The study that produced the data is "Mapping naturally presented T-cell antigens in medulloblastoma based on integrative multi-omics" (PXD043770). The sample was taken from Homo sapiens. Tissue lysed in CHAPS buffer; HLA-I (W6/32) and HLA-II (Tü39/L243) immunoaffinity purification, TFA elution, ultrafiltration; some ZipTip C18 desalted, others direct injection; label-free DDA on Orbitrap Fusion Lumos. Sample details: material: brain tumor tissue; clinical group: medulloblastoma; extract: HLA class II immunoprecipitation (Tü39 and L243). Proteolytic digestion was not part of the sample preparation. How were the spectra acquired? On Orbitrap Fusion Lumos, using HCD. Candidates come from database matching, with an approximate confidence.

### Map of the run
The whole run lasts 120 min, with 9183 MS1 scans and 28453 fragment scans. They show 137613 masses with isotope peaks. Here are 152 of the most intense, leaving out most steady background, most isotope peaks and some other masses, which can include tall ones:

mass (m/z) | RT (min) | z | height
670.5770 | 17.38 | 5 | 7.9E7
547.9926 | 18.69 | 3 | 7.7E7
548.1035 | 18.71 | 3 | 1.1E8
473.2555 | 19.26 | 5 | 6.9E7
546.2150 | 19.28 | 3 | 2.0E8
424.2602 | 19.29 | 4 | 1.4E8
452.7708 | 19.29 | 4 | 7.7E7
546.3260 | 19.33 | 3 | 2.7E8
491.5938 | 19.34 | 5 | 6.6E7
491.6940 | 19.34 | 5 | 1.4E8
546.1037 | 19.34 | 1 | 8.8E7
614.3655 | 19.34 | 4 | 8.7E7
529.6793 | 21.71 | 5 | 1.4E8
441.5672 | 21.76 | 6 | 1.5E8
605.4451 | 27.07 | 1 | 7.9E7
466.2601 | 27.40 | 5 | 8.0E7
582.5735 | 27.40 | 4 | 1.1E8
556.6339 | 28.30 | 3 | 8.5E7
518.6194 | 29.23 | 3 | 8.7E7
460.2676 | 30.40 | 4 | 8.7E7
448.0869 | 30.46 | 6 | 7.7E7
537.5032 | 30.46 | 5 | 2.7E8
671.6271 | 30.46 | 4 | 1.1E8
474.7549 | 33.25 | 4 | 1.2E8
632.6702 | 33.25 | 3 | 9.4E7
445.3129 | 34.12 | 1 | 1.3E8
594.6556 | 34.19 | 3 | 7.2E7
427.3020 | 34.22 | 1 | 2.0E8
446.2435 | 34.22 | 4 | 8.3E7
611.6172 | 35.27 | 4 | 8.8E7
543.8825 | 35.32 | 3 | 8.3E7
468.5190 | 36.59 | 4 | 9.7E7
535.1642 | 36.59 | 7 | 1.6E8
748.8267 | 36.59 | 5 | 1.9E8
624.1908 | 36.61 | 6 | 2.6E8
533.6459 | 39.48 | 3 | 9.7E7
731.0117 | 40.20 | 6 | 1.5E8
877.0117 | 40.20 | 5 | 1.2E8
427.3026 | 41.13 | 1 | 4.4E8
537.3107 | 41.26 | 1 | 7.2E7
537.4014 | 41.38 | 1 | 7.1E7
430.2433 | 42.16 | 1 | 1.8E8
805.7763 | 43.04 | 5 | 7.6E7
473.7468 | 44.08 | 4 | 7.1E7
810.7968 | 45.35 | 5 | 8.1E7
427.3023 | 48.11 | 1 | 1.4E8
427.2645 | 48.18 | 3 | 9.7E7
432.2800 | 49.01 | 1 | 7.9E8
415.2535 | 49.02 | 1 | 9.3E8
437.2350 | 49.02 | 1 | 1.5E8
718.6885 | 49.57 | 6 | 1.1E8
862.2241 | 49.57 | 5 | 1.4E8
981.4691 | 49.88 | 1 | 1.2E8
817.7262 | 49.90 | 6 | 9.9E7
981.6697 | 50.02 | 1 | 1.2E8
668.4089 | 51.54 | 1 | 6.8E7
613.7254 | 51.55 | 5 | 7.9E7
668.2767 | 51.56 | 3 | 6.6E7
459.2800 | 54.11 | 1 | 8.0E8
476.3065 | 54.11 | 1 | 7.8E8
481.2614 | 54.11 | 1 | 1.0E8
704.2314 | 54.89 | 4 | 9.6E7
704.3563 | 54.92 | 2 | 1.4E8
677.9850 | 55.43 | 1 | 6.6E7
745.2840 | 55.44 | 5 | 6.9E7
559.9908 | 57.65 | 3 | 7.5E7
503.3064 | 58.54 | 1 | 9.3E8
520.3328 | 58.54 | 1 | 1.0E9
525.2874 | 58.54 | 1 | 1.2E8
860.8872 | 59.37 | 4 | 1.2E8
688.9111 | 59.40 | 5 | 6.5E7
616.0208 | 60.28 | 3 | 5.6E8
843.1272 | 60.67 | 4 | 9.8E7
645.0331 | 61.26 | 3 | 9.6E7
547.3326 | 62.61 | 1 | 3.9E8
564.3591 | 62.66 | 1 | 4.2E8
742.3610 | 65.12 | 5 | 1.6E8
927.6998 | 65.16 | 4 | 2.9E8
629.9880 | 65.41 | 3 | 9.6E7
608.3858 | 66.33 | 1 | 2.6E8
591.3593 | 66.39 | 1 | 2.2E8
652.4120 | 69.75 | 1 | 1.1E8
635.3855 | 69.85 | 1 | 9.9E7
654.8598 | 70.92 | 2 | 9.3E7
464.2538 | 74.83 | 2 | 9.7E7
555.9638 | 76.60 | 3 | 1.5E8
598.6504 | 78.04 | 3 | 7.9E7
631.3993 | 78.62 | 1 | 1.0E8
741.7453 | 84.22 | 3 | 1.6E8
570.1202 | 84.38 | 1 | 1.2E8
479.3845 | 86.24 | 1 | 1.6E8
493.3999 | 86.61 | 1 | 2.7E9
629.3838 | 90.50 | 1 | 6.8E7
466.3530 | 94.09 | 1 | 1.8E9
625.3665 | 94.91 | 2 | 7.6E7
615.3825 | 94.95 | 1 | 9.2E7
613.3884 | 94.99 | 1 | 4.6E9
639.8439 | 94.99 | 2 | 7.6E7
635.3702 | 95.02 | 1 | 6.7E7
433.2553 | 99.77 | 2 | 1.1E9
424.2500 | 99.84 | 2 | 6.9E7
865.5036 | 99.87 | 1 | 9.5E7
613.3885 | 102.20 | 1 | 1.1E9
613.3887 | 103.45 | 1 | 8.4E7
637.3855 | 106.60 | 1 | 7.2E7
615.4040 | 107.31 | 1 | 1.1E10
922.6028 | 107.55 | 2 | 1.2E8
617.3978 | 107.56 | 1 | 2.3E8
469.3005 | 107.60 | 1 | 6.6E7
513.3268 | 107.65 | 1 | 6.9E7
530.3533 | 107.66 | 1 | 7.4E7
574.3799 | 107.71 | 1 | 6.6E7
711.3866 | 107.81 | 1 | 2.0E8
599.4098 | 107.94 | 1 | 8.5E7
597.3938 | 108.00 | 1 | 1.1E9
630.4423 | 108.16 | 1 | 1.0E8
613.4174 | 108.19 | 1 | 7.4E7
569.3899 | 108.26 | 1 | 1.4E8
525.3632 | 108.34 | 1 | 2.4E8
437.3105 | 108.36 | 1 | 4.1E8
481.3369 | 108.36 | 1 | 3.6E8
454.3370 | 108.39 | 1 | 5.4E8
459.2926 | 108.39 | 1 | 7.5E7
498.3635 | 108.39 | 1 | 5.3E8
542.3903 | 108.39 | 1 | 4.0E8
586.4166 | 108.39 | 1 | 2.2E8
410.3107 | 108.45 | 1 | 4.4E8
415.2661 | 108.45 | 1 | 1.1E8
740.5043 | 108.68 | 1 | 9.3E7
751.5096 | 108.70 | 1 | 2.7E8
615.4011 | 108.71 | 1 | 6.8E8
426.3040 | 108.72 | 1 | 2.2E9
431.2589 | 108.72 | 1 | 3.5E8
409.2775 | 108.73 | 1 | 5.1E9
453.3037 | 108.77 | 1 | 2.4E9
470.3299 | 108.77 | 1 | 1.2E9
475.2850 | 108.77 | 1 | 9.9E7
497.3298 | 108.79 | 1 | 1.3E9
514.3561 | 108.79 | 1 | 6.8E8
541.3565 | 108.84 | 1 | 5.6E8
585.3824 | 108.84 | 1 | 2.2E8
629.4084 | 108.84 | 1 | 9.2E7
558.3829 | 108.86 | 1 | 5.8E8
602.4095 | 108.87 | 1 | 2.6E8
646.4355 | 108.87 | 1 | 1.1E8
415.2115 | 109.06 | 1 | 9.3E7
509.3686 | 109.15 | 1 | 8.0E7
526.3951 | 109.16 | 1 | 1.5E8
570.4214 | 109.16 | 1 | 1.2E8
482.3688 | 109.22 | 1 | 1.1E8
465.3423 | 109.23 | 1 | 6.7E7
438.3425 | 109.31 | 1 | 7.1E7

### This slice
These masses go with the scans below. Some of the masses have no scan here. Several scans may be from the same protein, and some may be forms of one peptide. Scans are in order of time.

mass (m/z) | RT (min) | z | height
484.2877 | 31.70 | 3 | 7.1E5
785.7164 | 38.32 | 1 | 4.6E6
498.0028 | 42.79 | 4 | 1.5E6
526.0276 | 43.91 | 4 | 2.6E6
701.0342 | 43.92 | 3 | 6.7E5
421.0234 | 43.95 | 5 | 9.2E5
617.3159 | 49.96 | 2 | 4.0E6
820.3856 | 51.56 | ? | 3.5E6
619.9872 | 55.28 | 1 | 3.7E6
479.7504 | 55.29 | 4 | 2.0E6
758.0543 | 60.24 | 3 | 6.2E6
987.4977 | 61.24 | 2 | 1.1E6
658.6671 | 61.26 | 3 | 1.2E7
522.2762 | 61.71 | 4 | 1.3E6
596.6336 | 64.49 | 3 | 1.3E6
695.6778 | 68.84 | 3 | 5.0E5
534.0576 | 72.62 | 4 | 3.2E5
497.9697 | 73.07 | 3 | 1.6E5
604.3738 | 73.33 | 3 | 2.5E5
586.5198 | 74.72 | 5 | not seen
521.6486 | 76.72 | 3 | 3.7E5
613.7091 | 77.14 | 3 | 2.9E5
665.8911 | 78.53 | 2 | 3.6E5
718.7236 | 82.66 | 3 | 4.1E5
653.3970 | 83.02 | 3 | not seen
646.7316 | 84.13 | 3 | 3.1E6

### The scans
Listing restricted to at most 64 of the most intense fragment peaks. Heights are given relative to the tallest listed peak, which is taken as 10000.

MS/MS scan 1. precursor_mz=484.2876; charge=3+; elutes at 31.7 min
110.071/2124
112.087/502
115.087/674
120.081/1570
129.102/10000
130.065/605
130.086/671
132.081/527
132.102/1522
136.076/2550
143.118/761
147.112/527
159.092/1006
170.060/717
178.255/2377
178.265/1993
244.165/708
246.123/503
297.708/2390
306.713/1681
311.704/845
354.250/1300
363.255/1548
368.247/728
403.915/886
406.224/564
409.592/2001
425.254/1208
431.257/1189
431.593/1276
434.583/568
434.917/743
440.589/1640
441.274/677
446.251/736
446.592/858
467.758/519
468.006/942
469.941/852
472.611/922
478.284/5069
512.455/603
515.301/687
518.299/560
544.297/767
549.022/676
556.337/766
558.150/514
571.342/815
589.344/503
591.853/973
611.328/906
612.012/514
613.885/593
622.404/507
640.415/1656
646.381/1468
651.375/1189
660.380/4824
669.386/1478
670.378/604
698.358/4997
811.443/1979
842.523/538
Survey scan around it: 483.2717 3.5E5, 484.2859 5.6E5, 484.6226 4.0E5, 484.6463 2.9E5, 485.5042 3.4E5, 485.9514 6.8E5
Putative IDs:
1. EKRLIISDRAHI: toss-up
2. EKRLIISDRAHL: toss-up
Marked peaks (top candidate):
ion	m/z
b8(2+)	478.284
y6	698.358
b11(2+)	660.380
Imm-H	110.071
y7	811.443
b5	640.415
y1	132.102
b11-18(2+)	651.375
b10(2+)	591.853
y5	611.328
b5-18(2+)	311.704
b9(2+)	556.337
b6-18(2+)	368.247
y11(3+)	441.274
y7(2+)	406.224
b5-18	622.404
Imm-R-17	112.087

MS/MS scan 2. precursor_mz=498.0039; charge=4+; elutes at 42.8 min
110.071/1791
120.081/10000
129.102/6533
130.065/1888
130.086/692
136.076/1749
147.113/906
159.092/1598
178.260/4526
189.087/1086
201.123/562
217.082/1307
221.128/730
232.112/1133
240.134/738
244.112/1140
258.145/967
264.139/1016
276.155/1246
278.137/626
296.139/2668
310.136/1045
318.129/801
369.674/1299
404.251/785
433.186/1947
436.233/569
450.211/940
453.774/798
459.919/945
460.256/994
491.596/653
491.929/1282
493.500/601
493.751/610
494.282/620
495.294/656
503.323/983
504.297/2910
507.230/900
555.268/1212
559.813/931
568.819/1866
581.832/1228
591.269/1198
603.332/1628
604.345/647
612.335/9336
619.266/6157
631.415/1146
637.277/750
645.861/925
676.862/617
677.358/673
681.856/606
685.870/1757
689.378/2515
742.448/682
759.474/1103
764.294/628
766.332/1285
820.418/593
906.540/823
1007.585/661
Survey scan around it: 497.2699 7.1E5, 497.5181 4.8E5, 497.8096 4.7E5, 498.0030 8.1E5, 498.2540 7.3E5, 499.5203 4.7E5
Putative IDs:
1. M[Oxidation]REWFSETFQKVKEK: near certain
Marked peaks:
ion	m/z
Imm-F	120.081
y10(2+)	612.335
y1-18	129.102
b4	619.266
y8(2+)	504.297
b3	433.186
y9(2+)	568.819
y11(2+)	685.870
y10-18(2+)	603.332
Imm-W	159.092
int. SE	217.082
b5	766.332
y2	276.155
b4-64	555.268
a4	591.269
y5	631.415
y6	759.474
int. SE-28	189.087
b4(2+)	310.136
y4	503.323
y2-18	258.145
y9-18(2+)	559.813
y1	147.113
y7	906.540
int. SET	318.129
y7(2+)	453.774
y3	404.251
y1-17	130.086
y6-17	742.448
y11-17(2+)	677.358
y8	1007.585
y8-18(2+)	495.294
y11-18(2+)	676.862
p-17(4+)	493.751
p-18(4+)	493.500

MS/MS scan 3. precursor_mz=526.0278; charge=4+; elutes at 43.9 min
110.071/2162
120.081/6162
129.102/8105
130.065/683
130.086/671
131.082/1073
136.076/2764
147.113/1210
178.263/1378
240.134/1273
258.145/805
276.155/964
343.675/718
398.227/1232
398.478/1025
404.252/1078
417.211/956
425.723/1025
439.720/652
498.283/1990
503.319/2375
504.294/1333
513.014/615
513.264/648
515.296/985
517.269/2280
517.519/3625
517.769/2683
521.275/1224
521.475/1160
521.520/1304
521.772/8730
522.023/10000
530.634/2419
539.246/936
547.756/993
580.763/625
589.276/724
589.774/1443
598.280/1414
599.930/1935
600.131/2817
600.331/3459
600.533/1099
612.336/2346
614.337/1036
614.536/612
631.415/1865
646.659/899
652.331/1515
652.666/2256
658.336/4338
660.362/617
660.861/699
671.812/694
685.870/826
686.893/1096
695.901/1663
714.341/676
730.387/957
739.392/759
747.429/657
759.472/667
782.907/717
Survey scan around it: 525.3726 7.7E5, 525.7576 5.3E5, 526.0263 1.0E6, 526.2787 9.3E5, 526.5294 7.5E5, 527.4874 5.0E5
Relative to scan 2, the neutral mass is about 112.10 Da heavier. Shared peaks include that scan's y2, y3, y4, y5, y6, y8(2+), y10(2+) and y11(2+).
Putative IDs:
1. KMREWFSETFQKVKEK: near certain
Marked peaks:
ion	m/z
p-17(4+) iso1	522.023
p-17(4+)	521.772
y1-18	129.102
Imm-F	120.081
y15(3+)	658.336
y4	503.319
y10(2+)	612.336
b15(3+) iso1	652.666
y5	631.415
b15(3+)	652.331
b9-17(2+)	589.774
b9(2+)	598.280
y8(2+)	504.294
p-18(4+)	521.520
y1	147.113
y3	404.252
b8(2+)	547.756
y2	276.155
b8-17(2+)	539.246
y11(2+)	685.870
y2-18	258.145
b9-18(2+)	589.276
b10(2+)	671.812
b5-17	714.341
y1-17	130.086
y6	759.472
b6(2+)	439.720

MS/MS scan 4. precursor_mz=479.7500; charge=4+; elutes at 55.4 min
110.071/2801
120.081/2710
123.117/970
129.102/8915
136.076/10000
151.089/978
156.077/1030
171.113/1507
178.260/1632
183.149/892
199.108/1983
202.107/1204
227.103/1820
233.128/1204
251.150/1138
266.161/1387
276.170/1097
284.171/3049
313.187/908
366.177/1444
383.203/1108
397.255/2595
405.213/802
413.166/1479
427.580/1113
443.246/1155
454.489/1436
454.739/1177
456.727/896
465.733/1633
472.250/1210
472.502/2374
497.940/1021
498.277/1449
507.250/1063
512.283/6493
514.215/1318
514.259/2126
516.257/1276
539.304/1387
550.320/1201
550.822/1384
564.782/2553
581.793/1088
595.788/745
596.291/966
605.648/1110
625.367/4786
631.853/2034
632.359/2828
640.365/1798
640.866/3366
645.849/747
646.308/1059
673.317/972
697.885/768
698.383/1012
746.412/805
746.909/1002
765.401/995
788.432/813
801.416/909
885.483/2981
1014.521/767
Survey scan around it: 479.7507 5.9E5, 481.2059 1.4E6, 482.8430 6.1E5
Putative IDs:
1. TPEGEIFKEPYLDIHK: near certain
Marked peaks:
ion	m/z
Imm-Y	136.076
y1-18	129.102
y4	512.283
y5	625.367
y2	284.171
y7	885.483
Imm-H	110.071
Imm-F	120.081
y3	397.255
b10(2+)	564.782
b2	199.108
int. PE	227.103
a2	171.113
int. PEGE	413.166
int. DIH	366.177
y15(4+)	454.489
y2-18	266.161
b5	514.215
b9(2+)	516.257
y15(4+) iso1	454.739
y7(2+)	443.246
int. IH	251.150
y15(3+)	605.648
int. FK	276.170
b9-18(2+)	507.250
b11(2+)	646.308
int. PEGEIF	673.317
y5(2+)	313.187
y6	788.432
int. FKE	405.213
y8	1014.521

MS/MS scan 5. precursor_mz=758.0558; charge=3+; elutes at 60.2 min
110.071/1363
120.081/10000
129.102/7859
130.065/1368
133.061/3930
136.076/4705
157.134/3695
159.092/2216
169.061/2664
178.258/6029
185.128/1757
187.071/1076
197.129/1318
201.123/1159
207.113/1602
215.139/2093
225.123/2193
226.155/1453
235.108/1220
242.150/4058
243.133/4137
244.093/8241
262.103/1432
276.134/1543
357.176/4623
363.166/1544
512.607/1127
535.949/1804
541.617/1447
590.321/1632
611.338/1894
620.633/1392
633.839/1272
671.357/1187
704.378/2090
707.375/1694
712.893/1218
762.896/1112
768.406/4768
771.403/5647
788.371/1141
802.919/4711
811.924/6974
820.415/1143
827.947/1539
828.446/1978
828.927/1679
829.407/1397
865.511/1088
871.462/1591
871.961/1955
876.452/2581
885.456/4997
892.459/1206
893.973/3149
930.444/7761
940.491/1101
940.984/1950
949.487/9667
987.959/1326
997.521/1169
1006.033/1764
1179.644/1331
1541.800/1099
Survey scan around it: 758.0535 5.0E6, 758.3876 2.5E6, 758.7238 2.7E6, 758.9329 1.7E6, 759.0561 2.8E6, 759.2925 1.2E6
Putative IDs:
1. IQDPKGNRIAQWQSFQLEGG: near certain
Marked peaks:
ion	m/z
Imm-F	120.081
b16(2+)	949.487
y3-18	244.093
b14(2+)	811.924
b15(2+)	885.456
b13(2+)	768.406
b14-18(2+)	802.919
b3	357.176
int. LE	243.133
b2	242.150
y2	133.061
int. IA-28	157.134
int. EG-18	169.061
b15-18(2+)	876.452
Imm-W	159.092
b2-17	225.123
int. LE-28	215.139
b12(2+)	704.378
b11(2+)	611.338
b17(2+)	1006.033
int. IA	185.128
int. SF-28	207.113
int. QSF	363.166
int. FQ	276.134
int. PK	226.155
y3	262.103
int. SF	235.108
b8-17	892.459
b17-17(2+)	997.521
int. EG	187.071

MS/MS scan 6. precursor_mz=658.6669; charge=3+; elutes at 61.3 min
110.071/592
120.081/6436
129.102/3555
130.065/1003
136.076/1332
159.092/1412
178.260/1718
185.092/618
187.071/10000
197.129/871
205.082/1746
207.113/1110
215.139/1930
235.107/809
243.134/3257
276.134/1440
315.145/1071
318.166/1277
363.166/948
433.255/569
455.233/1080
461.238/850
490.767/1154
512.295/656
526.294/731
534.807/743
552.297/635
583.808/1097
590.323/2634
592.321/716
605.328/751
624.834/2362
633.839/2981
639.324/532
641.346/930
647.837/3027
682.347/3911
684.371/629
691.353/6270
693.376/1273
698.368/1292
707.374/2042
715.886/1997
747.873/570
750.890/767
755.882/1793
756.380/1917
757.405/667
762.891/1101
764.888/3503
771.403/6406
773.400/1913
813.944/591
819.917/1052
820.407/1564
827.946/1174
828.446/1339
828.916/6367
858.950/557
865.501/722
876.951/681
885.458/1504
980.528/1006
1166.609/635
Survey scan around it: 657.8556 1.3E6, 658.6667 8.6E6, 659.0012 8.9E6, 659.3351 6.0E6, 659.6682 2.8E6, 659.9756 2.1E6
Putative IDs:
1. DPKGNRIAQWQSFQLEG: very likely
Marked peaks:
ion	m/z
y2-18	187.071
Imm-F	120.081
b14(2+)	828.916
b12(2+)	691.353
b12-18(2+)	682.347
b13(2+)	764.888
int. LE	243.134
b11(2+)	647.837
int. LE-28	215.139
b13-17(2+)	756.380
b13-18(2+)	755.882
y2	205.082
b14-17(2+)	820.407
b15(2+)	885.458
int. FQ	276.134
Imm-W	159.092
y3	318.166
b9(2+)	490.767
int. SF-28	207.113
b10(2+)	583.808
int. QW	315.145
b14-18(2+)	819.917
b9	980.528
int. QSF	363.166
int. SF	235.107
b15-17(2+)	876.951
b10	1166.609
a2	185.092
b11-17(2+)	639.324

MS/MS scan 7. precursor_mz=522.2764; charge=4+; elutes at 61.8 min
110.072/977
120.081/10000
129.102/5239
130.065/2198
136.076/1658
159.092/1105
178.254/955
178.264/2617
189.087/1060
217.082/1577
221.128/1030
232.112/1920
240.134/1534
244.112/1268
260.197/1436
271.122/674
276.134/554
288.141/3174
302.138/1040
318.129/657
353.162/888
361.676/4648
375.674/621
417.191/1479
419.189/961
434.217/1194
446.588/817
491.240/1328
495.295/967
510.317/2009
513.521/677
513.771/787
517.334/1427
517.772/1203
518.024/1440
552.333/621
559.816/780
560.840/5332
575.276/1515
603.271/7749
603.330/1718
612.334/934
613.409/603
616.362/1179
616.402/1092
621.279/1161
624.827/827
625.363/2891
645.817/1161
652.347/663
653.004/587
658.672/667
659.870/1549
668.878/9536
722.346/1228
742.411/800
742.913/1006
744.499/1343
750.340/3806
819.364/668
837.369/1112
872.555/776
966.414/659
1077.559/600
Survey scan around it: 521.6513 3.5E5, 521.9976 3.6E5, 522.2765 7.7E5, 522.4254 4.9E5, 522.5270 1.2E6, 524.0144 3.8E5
Putative IDs:
1. MREWFSETFQKVKEKL: near certain
Marked peaks:
ion	m/z
Imm-F	120.081
y11(2+)	668.878
b4	603.271
y9(2+)	560.840
b5	750.340
y10(2+)	625.363
y8(2+)	510.317
int. SE	217.082
y11-18(2+)	659.870
a4	575.276
b3	417.191
p-17(4+)	518.024
y2	260.197
y4	517.334
y6	744.499
a5	722.346
p-18(4+)	517.772
y10-18(2+)	616.362
b6	837.369
Imm-W	159.092
y5	616.402
int. SE-28	189.087
b4(2+)	302.138
y12(2+) iso1	742.913
b6(2+)	419.189
y12(2+)	742.411
y7	872.555
b2-17	271.122
b6-18	819.364
y15(3+)	652.347
b7	966.414
int. SET	318.129
b5(2+)	375.674
int. FQ	276.134

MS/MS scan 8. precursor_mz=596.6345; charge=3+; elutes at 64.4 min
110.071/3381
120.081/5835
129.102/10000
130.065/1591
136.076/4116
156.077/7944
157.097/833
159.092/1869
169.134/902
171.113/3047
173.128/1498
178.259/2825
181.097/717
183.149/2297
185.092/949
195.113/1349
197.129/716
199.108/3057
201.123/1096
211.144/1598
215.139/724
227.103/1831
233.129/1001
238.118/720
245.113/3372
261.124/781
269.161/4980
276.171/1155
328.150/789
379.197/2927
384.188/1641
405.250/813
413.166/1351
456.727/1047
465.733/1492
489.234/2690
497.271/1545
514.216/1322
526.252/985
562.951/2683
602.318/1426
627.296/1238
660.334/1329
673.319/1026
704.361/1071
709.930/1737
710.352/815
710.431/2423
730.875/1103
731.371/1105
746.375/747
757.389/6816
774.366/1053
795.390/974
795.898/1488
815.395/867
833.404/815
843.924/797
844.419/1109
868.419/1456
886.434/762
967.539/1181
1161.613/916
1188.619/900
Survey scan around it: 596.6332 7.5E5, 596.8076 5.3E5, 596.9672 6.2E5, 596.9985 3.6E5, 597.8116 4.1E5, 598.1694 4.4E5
Against scan 4, this peptide measures about 128.09 Da lighter. Shared peaks include that scan's b2 and b5. Shifted by that mass: scan 4's y2 to 156.077 (y1 here), y3 to 269.161 (y2 here), y4 to 384.188 (y3 here), y5 to 497.271 (y4 here), y6 to 660.334 (y5 here).
Putative IDs:
1. TPEGEIFKEPYLDIH: near certain
Marked peaks:
ion	m/z
y1	156.077
y6	757.389
Imm-F	120.081
y2	269.161
Imm-Y	136.076
Imm-H	110.071
b2	199.108
a2	171.113
y6(2+)	379.197
int. PYLD	489.234
y14(3+)	562.951
int. PE	227.103
y3	384.188
y4	497.271
y13(2+) iso1	795.898
y7-18	868.419
int. PYLDI	602.318
int. PEGE	413.166
y5	660.334
b5	514.216
b6	627.296
int. FK	276.171
y14(2+) iso1	844.419
y12(2+) iso1	731.371
y12(2+)	730.875
b7	774.366
int. PEGEIF	673.319
int. PY-28	233.129
int. PEGEI	526.252
y13(2+)	795.390
y14(2+)	843.924
b3	328.150
int. PY	261.124
y7	886.434
a7	746.375
b2-18	181.097

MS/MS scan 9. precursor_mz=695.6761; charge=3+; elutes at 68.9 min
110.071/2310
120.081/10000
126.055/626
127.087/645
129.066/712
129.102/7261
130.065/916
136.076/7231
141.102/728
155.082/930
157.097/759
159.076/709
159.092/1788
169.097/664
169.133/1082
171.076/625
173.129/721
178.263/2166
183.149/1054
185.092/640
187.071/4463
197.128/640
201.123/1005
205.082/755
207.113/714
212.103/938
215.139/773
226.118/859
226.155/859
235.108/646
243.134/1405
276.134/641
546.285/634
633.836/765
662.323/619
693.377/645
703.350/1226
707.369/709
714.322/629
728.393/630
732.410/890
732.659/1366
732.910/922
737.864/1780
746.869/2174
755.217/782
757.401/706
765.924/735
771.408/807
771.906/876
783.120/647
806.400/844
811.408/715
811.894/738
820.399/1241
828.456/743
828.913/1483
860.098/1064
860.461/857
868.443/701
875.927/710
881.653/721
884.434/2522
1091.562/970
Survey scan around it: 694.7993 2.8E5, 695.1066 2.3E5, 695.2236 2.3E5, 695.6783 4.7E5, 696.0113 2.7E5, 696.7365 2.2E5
Relative to scan 6, the neutral mass is about 111.03 Da heavier. Shared peaks include that scan's y2. Shifted by that mass, divided by the ion's charge: that scan's b9 to 1091.562 (b10 here), b9(2+) to 546.285 (b10(2+) here), b11(2+) to 703.350 (b12(2+) here), b12(2+) to 746.869 (b13(2+) here), b13(2+) to 820.399 (b14(2+) here).
Putative IDs:
1. [Gln->pyro-Glu]-QDPKGNRIAQWQSFQLEG: very likely
Marked peaks:
ion	m/z
Imm-F	120.081
y2-18	187.071
b15(2+)	884.434
b13(2+)	746.869
Imm-W	159.092
b13-18(2+)	737.864
b14(2+)	820.399
b12(2+)	703.350
b10	1091.562
y2	205.082
b14-17(2+)	811.894
b15-17(2+)	875.927
b10(2+)	546.285
y6-18	662.323

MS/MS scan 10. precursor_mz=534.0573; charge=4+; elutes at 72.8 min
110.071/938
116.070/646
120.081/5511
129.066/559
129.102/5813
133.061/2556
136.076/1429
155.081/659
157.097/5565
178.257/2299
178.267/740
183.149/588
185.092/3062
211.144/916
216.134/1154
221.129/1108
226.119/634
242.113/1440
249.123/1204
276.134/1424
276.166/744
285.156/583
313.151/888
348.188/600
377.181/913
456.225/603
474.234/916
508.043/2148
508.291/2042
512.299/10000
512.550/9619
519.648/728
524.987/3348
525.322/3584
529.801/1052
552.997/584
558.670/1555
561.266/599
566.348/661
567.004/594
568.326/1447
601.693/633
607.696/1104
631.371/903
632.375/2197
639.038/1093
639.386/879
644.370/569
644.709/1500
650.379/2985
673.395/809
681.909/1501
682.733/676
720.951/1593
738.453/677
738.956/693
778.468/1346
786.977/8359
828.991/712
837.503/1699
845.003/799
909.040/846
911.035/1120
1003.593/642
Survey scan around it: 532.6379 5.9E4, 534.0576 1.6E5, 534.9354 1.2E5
Putative IDs:
1. SPGAFTPLVKLERLYLSKN: near certain
Marked peaks:
ion	m/z
y18(4+)	512.299
y18(4+) iso1	512.550
y13(2+)	786.977
a2	157.097
Imm-F	120.081
y13(3+) iso1	525.322
y13(3+)	524.987
b2	185.092
y17(3+)	650.379
y1	133.061
y10(2+)	632.375
y14(2+)	837.503
y14(3+)	558.670
y11(2+)	681.909
y9(2+)	568.326
b3	242.113
Imm-Y	136.076
int. GAF	276.134
y13-17(2+)	778.468
int. FT	249.123
int. SK	216.134
y15(2+)	911.035
int. FT-28	221.129
y15(3+)	607.696
p-17(4+)	529.801
int. PL	211.144
int. PGAFT	474.234
int. GAFT	377.181
y16(3+)	631.371
b4	313.151
y11-17(2+)	673.395
y14-17(2+)	828.991
y12(2+) iso1	738.956
y12(2+)	738.453
y18(3+)	682.733
int. PG	155.081
int. PGA	226.119
y3	348.188
b6	561.266
int. PL-28	183.149
a4	285.156
int. GA	129.066

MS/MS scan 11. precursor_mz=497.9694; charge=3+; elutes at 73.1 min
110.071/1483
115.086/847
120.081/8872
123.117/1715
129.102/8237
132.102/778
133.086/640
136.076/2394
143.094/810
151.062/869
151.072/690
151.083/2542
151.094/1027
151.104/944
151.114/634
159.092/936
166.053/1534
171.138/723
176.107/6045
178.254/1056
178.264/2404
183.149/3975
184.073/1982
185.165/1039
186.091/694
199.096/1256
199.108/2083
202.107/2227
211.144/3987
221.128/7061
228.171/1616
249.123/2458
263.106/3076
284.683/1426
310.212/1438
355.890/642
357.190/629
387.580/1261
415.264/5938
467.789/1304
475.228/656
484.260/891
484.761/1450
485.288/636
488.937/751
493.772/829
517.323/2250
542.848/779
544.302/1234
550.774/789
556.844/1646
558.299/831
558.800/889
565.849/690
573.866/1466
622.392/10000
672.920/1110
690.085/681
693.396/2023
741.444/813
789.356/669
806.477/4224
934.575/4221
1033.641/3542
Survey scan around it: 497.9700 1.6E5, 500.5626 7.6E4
Putative IDs:
1. FTPLVKLERLYL: near certain
Marked peaks:
ion	m/z
y10(2+)	622.392
Imm-F	120.081
a2	221.128
y10(3+)	415.264
y6	806.477
y7	934.575
y8	1033.641
b2	249.123
Imm-Y	136.076
y8(2+)	517.323
y5	693.396
y9(2+)	573.866
int. PLV	310.212
y7(2+)	467.789
y11(2+)	672.920
y1	132.102

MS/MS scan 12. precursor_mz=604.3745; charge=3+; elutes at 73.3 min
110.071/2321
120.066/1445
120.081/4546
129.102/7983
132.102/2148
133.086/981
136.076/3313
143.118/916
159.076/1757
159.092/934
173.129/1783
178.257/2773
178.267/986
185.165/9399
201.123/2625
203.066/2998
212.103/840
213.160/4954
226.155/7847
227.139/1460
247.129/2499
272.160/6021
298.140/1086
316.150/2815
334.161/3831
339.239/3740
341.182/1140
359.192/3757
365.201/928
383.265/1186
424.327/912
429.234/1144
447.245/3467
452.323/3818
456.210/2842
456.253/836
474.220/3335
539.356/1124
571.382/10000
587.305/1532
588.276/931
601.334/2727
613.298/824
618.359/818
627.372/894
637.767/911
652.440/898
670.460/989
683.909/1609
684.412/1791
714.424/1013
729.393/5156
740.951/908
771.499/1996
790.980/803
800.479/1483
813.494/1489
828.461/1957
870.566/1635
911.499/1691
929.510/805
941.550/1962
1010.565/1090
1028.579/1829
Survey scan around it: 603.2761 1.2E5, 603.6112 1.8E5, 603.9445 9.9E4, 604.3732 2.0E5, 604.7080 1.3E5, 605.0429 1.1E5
Putative IDs:
1. VLPKFEVQVTVPKIIT: near certain
Marked peaks:
ion	m/z
y5	571.382
a2	185.165
int. PKFEVQ	729.393
b2	213.160
Imm-F	120.081
int. PKII	452.323
int. LPK	339.239
int. PKFEV	601.334
y7	771.499
b8	941.550
y8	870.566
b7	813.494
y1	120.066
b6	714.424
y6	670.460
y6-18	652.440
y14-18(2+)	790.980

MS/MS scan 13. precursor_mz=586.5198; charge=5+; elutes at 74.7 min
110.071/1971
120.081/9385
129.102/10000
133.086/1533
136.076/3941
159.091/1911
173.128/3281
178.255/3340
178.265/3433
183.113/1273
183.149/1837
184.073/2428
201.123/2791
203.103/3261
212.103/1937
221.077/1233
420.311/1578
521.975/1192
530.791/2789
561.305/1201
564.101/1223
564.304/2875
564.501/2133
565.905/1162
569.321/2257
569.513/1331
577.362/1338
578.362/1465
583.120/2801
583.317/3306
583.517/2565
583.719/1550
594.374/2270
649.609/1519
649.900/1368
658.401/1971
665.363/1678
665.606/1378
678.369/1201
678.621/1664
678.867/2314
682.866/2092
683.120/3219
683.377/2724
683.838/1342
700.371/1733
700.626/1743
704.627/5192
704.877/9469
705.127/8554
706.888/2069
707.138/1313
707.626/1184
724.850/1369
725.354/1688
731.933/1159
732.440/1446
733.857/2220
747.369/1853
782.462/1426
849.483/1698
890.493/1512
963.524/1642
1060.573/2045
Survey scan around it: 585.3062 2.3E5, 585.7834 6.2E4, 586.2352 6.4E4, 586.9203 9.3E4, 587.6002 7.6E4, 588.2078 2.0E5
Putative IDs:
1. LSAKMREWFSETFQKVKEKLKIDS: very likely
Marked peaks:
ion	m/z
Imm-F	120.081
p-17(5+) iso1	583.317
a2	173.128
p-17(5+)	583.120
b2	201.123
p-17(5+) iso2	583.517
y10(2+)	594.374
b12(2+)	733.857
y11(2+)	658.401
Imm-W	159.091
b12-18(2+) iso1	725.354
p-17(5+) iso3	583.719
y15(2+)	890.493
y12(2+) iso1	732.440
y13(2+)	782.462
b12-18(2+)	724.850
b2-18	183.113
y2	221.077
y13(3+)	521.975
y12(2+)	731.933

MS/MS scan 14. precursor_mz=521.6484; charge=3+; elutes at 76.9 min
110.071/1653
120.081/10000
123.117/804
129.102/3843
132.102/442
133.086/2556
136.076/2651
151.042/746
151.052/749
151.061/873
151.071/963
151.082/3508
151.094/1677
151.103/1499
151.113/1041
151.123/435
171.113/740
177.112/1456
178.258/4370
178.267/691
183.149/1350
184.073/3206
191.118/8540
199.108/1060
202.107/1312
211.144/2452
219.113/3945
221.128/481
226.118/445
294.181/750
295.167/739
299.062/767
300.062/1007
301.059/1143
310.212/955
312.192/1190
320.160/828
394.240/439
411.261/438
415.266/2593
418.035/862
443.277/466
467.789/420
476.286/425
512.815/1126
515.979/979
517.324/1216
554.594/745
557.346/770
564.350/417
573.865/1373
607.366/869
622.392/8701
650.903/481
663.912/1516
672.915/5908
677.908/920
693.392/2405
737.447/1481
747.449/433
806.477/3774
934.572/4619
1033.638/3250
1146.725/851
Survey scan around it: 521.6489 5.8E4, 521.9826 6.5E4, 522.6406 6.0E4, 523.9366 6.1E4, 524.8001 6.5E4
Compared with scan 11, this peptide measures about 71.04 Da heavier. Recurring here: that scan's y7, y7(2+), y8, y8(2+), y9(2+), y10(2+), y10(3+) and y11(2+). Shifted by that mass: scan 11's b2 to 320.160 (b3 here).
Putative IDs:
1. AFTPLVKLERLYL: near certain
Marked peaks:
ion	m/z
Imm-F	120.081
y10(2+)	622.392
a2	191.118
y11(2+)	672.915
y7	934.572
b2	219.113
y6	806.477
y8	1033.638
Imm-Y	136.076
y10(3+)	415.266
int. PL	211.144
y5	693.392
y11-18(2+)	663.912
y12-18(2+)	737.447
y9(2+)	573.865
int. PL-28	183.149
y8(2+)	517.324
int. TPL	312.192
int. TP	199.108
int. PLV	310.212
y9	1146.725
b3	320.160
int. TPL-18	294.181
int. TP-28	171.113
y2	295.167
y1	132.102
int. TPLV	411.261
y7(2+)	467.789
y4	564.350

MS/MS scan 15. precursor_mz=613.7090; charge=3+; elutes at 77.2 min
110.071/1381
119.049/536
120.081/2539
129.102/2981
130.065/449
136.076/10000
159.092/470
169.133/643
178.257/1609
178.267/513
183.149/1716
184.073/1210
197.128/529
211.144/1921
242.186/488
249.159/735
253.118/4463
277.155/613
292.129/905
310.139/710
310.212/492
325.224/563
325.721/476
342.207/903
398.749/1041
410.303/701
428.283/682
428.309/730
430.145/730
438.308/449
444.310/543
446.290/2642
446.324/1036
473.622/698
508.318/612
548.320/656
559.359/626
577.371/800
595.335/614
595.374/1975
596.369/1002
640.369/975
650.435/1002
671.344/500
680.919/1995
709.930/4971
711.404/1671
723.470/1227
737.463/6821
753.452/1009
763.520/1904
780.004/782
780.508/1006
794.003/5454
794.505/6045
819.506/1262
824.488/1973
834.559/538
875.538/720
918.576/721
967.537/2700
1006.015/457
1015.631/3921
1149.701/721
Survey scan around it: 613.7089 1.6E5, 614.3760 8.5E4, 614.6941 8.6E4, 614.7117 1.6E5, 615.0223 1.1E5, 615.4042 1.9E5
Putative IDs:
1. IPVKSDIAPVARLLIYA: near certain
Marked peaks:
ion	m/z
Imm-Y	136.076
b14(2+)	737.463
b15(2+) iso1	794.505
b15(2+)	794.003
y2	253.118
y9	1015.631
b13(2+)	680.919
b8	824.488
b2	211.144
a2	183.149
y7	819.506
b7	753.452
int. PVARLL	650.435
b6	640.369
int. IY-28	249.159
y8	918.576
b16(2+)	875.538
int. PV-28	169.133
int. IY	277.155
y9(2+)	508.318
int. PVK	325.224
int. PV	197.128
b3	310.212
b4	438.308

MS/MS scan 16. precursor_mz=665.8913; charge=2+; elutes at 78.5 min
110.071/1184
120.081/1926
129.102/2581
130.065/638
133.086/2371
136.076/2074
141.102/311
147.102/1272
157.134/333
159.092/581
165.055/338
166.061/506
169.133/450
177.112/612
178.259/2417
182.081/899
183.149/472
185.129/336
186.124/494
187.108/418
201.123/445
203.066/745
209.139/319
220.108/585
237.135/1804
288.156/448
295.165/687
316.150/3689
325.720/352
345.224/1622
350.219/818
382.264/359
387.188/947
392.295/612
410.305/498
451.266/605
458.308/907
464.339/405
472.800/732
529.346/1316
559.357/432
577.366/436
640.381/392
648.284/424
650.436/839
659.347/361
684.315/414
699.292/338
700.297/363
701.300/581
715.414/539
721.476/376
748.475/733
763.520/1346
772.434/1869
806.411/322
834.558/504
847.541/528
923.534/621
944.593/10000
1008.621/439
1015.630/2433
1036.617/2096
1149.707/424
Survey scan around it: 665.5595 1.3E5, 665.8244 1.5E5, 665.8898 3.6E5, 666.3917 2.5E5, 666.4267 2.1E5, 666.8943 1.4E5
Putative IDs:
1. SDIAPVARLLIY: near certain
Marked peaks:
ion	m/z
y8	944.593
b3	316.150
y9	1015.630
b10	1036.617
Imm-Y	136.076
b4	387.188
y1	182.081
int. PVARLL	650.436
b2	203.066
y6	748.475
y8(2+)	472.800
y2	295.165
b9	923.534
y7	847.541
a3	288.156
a10	1008.621
b11	1149.707
int. IA	185.129
int. IA-28	157.134

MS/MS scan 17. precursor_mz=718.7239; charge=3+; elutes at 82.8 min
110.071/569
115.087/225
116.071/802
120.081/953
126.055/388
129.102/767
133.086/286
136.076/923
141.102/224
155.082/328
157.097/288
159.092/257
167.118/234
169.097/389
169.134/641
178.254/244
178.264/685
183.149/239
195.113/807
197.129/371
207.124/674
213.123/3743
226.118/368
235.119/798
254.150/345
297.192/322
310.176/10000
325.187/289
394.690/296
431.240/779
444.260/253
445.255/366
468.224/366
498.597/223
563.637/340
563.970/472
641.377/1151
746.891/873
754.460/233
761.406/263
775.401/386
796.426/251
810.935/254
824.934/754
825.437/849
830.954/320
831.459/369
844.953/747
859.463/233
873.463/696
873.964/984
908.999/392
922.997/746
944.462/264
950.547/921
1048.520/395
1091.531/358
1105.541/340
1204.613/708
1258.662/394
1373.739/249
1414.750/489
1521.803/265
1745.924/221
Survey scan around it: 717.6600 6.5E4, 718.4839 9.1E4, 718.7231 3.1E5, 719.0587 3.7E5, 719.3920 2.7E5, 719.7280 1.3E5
Putative IDs:
1. GVPRPRAPPEPPDPGAPRPPP: very likely
Marked peaks:
ion	m/z
y3	310.176
y2	213.123
y2-18	195.113
y1	116.071
a2	129.102
b17(2+)	844.953
b18(2+)	922.997
int. VP-28	169.134
int. AP	169.097
int. VP	197.129
int. PGA	226.118
b3	254.150
int. PG	155.082
b2	157.097
b16(2+)	796.426
int. AP-28	141.102

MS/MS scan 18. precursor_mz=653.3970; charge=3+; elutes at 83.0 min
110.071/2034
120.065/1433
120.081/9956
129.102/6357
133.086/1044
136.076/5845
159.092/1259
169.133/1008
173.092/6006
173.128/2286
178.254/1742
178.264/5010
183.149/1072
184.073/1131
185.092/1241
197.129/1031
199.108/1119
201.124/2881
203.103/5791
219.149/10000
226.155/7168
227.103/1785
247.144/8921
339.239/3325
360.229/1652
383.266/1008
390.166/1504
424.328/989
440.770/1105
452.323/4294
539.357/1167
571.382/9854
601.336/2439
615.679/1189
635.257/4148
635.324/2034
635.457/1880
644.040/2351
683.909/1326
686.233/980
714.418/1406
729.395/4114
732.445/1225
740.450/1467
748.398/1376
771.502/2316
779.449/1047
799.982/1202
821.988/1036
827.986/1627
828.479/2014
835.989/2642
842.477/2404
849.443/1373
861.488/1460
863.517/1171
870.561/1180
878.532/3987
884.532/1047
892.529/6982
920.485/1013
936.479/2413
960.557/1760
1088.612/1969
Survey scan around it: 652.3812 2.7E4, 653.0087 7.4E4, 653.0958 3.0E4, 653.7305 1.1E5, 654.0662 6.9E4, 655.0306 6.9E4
Relative to scan 12, the neutral mass is about 147.07 Da heavier. The peaks in common include that scan's y1, y5, y7 and y8. Moved by the same mass: that scan's b2 to 360.229 (b3 here), b6 to 861.488 (b7 here), b7 to 960.557 (b8 here), b8 to 1088.612 (b9 here).
Putative IDs:
1. FVLPKFEVQVTVPKIIT: near certain
Marked peaks:
ion	m/z
a2	219.149
Imm-F	120.081
y5	571.382
b2	247.144
int. PKII	452.323
int. PKFEVQ	729.395
int. LPK	339.239
int. PKFEV	601.336
y7	771.502
b9	1088.612
b8	960.557
b3	360.229
b7	861.488
y1	120.065
b6	732.445
y14(2+)	799.982
y8	870.561
b15(2+)	863.517

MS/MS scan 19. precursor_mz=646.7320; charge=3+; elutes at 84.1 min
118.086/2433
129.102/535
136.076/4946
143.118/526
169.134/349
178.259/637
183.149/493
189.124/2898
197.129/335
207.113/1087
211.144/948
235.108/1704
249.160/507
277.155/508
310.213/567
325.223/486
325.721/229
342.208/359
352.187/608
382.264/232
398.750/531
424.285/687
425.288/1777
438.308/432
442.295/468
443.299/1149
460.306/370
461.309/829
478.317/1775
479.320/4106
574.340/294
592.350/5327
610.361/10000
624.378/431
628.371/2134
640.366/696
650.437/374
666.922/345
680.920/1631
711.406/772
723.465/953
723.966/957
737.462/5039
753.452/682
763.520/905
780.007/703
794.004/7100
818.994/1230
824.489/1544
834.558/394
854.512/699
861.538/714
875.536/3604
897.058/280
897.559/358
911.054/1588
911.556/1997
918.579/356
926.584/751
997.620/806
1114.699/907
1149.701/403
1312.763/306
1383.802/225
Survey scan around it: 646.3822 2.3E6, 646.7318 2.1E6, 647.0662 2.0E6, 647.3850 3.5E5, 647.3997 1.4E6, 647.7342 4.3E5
Compared with scan 15, the neutral mass is about 99.07 Da heavier. Shared peaks include scan 15's b4, b6, b7, b8, b13(2+), b14(2+), b15(2+) and b16(2+). Shifted by that mass: that scan's y2 to 352.187 (y3 here), y7 to 918.579 (y8 here), y9 to 1114.699 (y10 here).
Putative IDs:
1. IPVKSDIAPVARLLIYAV: near certain
Marked peaks:
ion	m/z
b15(2+)	794.004
b14(2+)	737.462
Imm-Y	136.076
b16(2+)	875.536
y2	189.124
y1	118.086
b17(2+) iso1	911.556
int. YA	235.108
b13(2+)	680.920
b17(2+)	911.054
b8	824.489
int. YA-28	207.113
b2	211.144
y10	1114.699
b6	640.366
b7	753.452
y3	352.187
b3	310.213
int. IY	277.155
int. IY-28	249.160
a2	183.149
int. PVK	325.223
b4	438.308
b12(2+)	624.378
int. PVARLL	650.437
y8	918.579
int. PV-28	169.134
int. PV	197.129

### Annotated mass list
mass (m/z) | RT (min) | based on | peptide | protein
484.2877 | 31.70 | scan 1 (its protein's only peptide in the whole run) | EKRLIISDRAHI (I or L uncertain) | ADSS1 (or a close relative) (rests on one peptide)
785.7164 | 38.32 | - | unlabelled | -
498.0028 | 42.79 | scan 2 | M[Oxidation]REWFSETFQKVKEK | APOC1
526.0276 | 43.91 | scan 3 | KMREWFSETFQKVKEK | APOC1
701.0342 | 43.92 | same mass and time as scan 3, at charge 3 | KMREWFSETFQKVKEK | APOC1
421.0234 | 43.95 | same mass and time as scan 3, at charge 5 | KMREWFSETFQKVKEK | APOC1
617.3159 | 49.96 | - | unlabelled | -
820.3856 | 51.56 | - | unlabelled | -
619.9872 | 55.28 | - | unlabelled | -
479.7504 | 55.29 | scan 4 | TPEGEIFKEPYLDIHK | HHIP
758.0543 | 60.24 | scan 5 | IQDPKGNRIAQWQSFQLEGG | A2M
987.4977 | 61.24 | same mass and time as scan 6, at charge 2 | DPKGNRIAQWQSFQLEG | A2M
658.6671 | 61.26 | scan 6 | DPKGNRIAQWQSFQLEG | A2M
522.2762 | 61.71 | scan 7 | MREWFSETFQKVKEKL | APOC1
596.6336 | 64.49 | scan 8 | TPEGEIFKEPYLDIH | HHIP
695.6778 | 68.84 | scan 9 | [Gln->pyro-Glu]-QDPKGNRIAQWQSFQLEG | A2M
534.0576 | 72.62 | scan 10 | SPGAFTPLVKLERLYLSKN | DCN
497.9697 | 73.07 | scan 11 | FTPLVKLERLYL | DCN
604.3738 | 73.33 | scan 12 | VLPKFEVQVTVPKIIT | A2M
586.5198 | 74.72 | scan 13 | LSAKMREWFSETFQKVKEKLKIDS | APOC1
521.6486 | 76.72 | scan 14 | AFTPLVKLERLYL | DCN
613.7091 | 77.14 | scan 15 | IPVKSDIAPVARLLIYA | A2M
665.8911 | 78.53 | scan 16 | SDIAPVARLLIY | A2M
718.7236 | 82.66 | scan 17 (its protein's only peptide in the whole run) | GVPRPRAPPEPPDPGAPRPPP | LMTK3 (rests on one peptide)
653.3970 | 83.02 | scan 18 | FVLPKFEVQVTVPKIIT | A2M
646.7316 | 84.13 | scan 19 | IPVKSDIAPVARLLIYAV | A2M

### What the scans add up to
- Scans 2, 3, 7 and 13: 4 peptides of Apolipoprotein C-I (APOC1, P02654). These scans cover residues 60-83 of its 83 residues.
- Scans 4 and 8: 2 peptides of Hedgehog-interacting protein (HHIP, Q96QV1). These scans cover residues 255-270 of its 700 residues.
- Scans 5, 6, 9, 12, 15, 16, 18 and 19: 8 peptides of Alpha-2-macroglobulin (A2M, P01023). These scans cover residues 167-186, 224-240 and 528-545 of its 1474 residues.
- Scans 10, 11 and 14: 3 peptides of Decorin (DCN, P07585). These scans cover residues 121-139 of its 359 residues.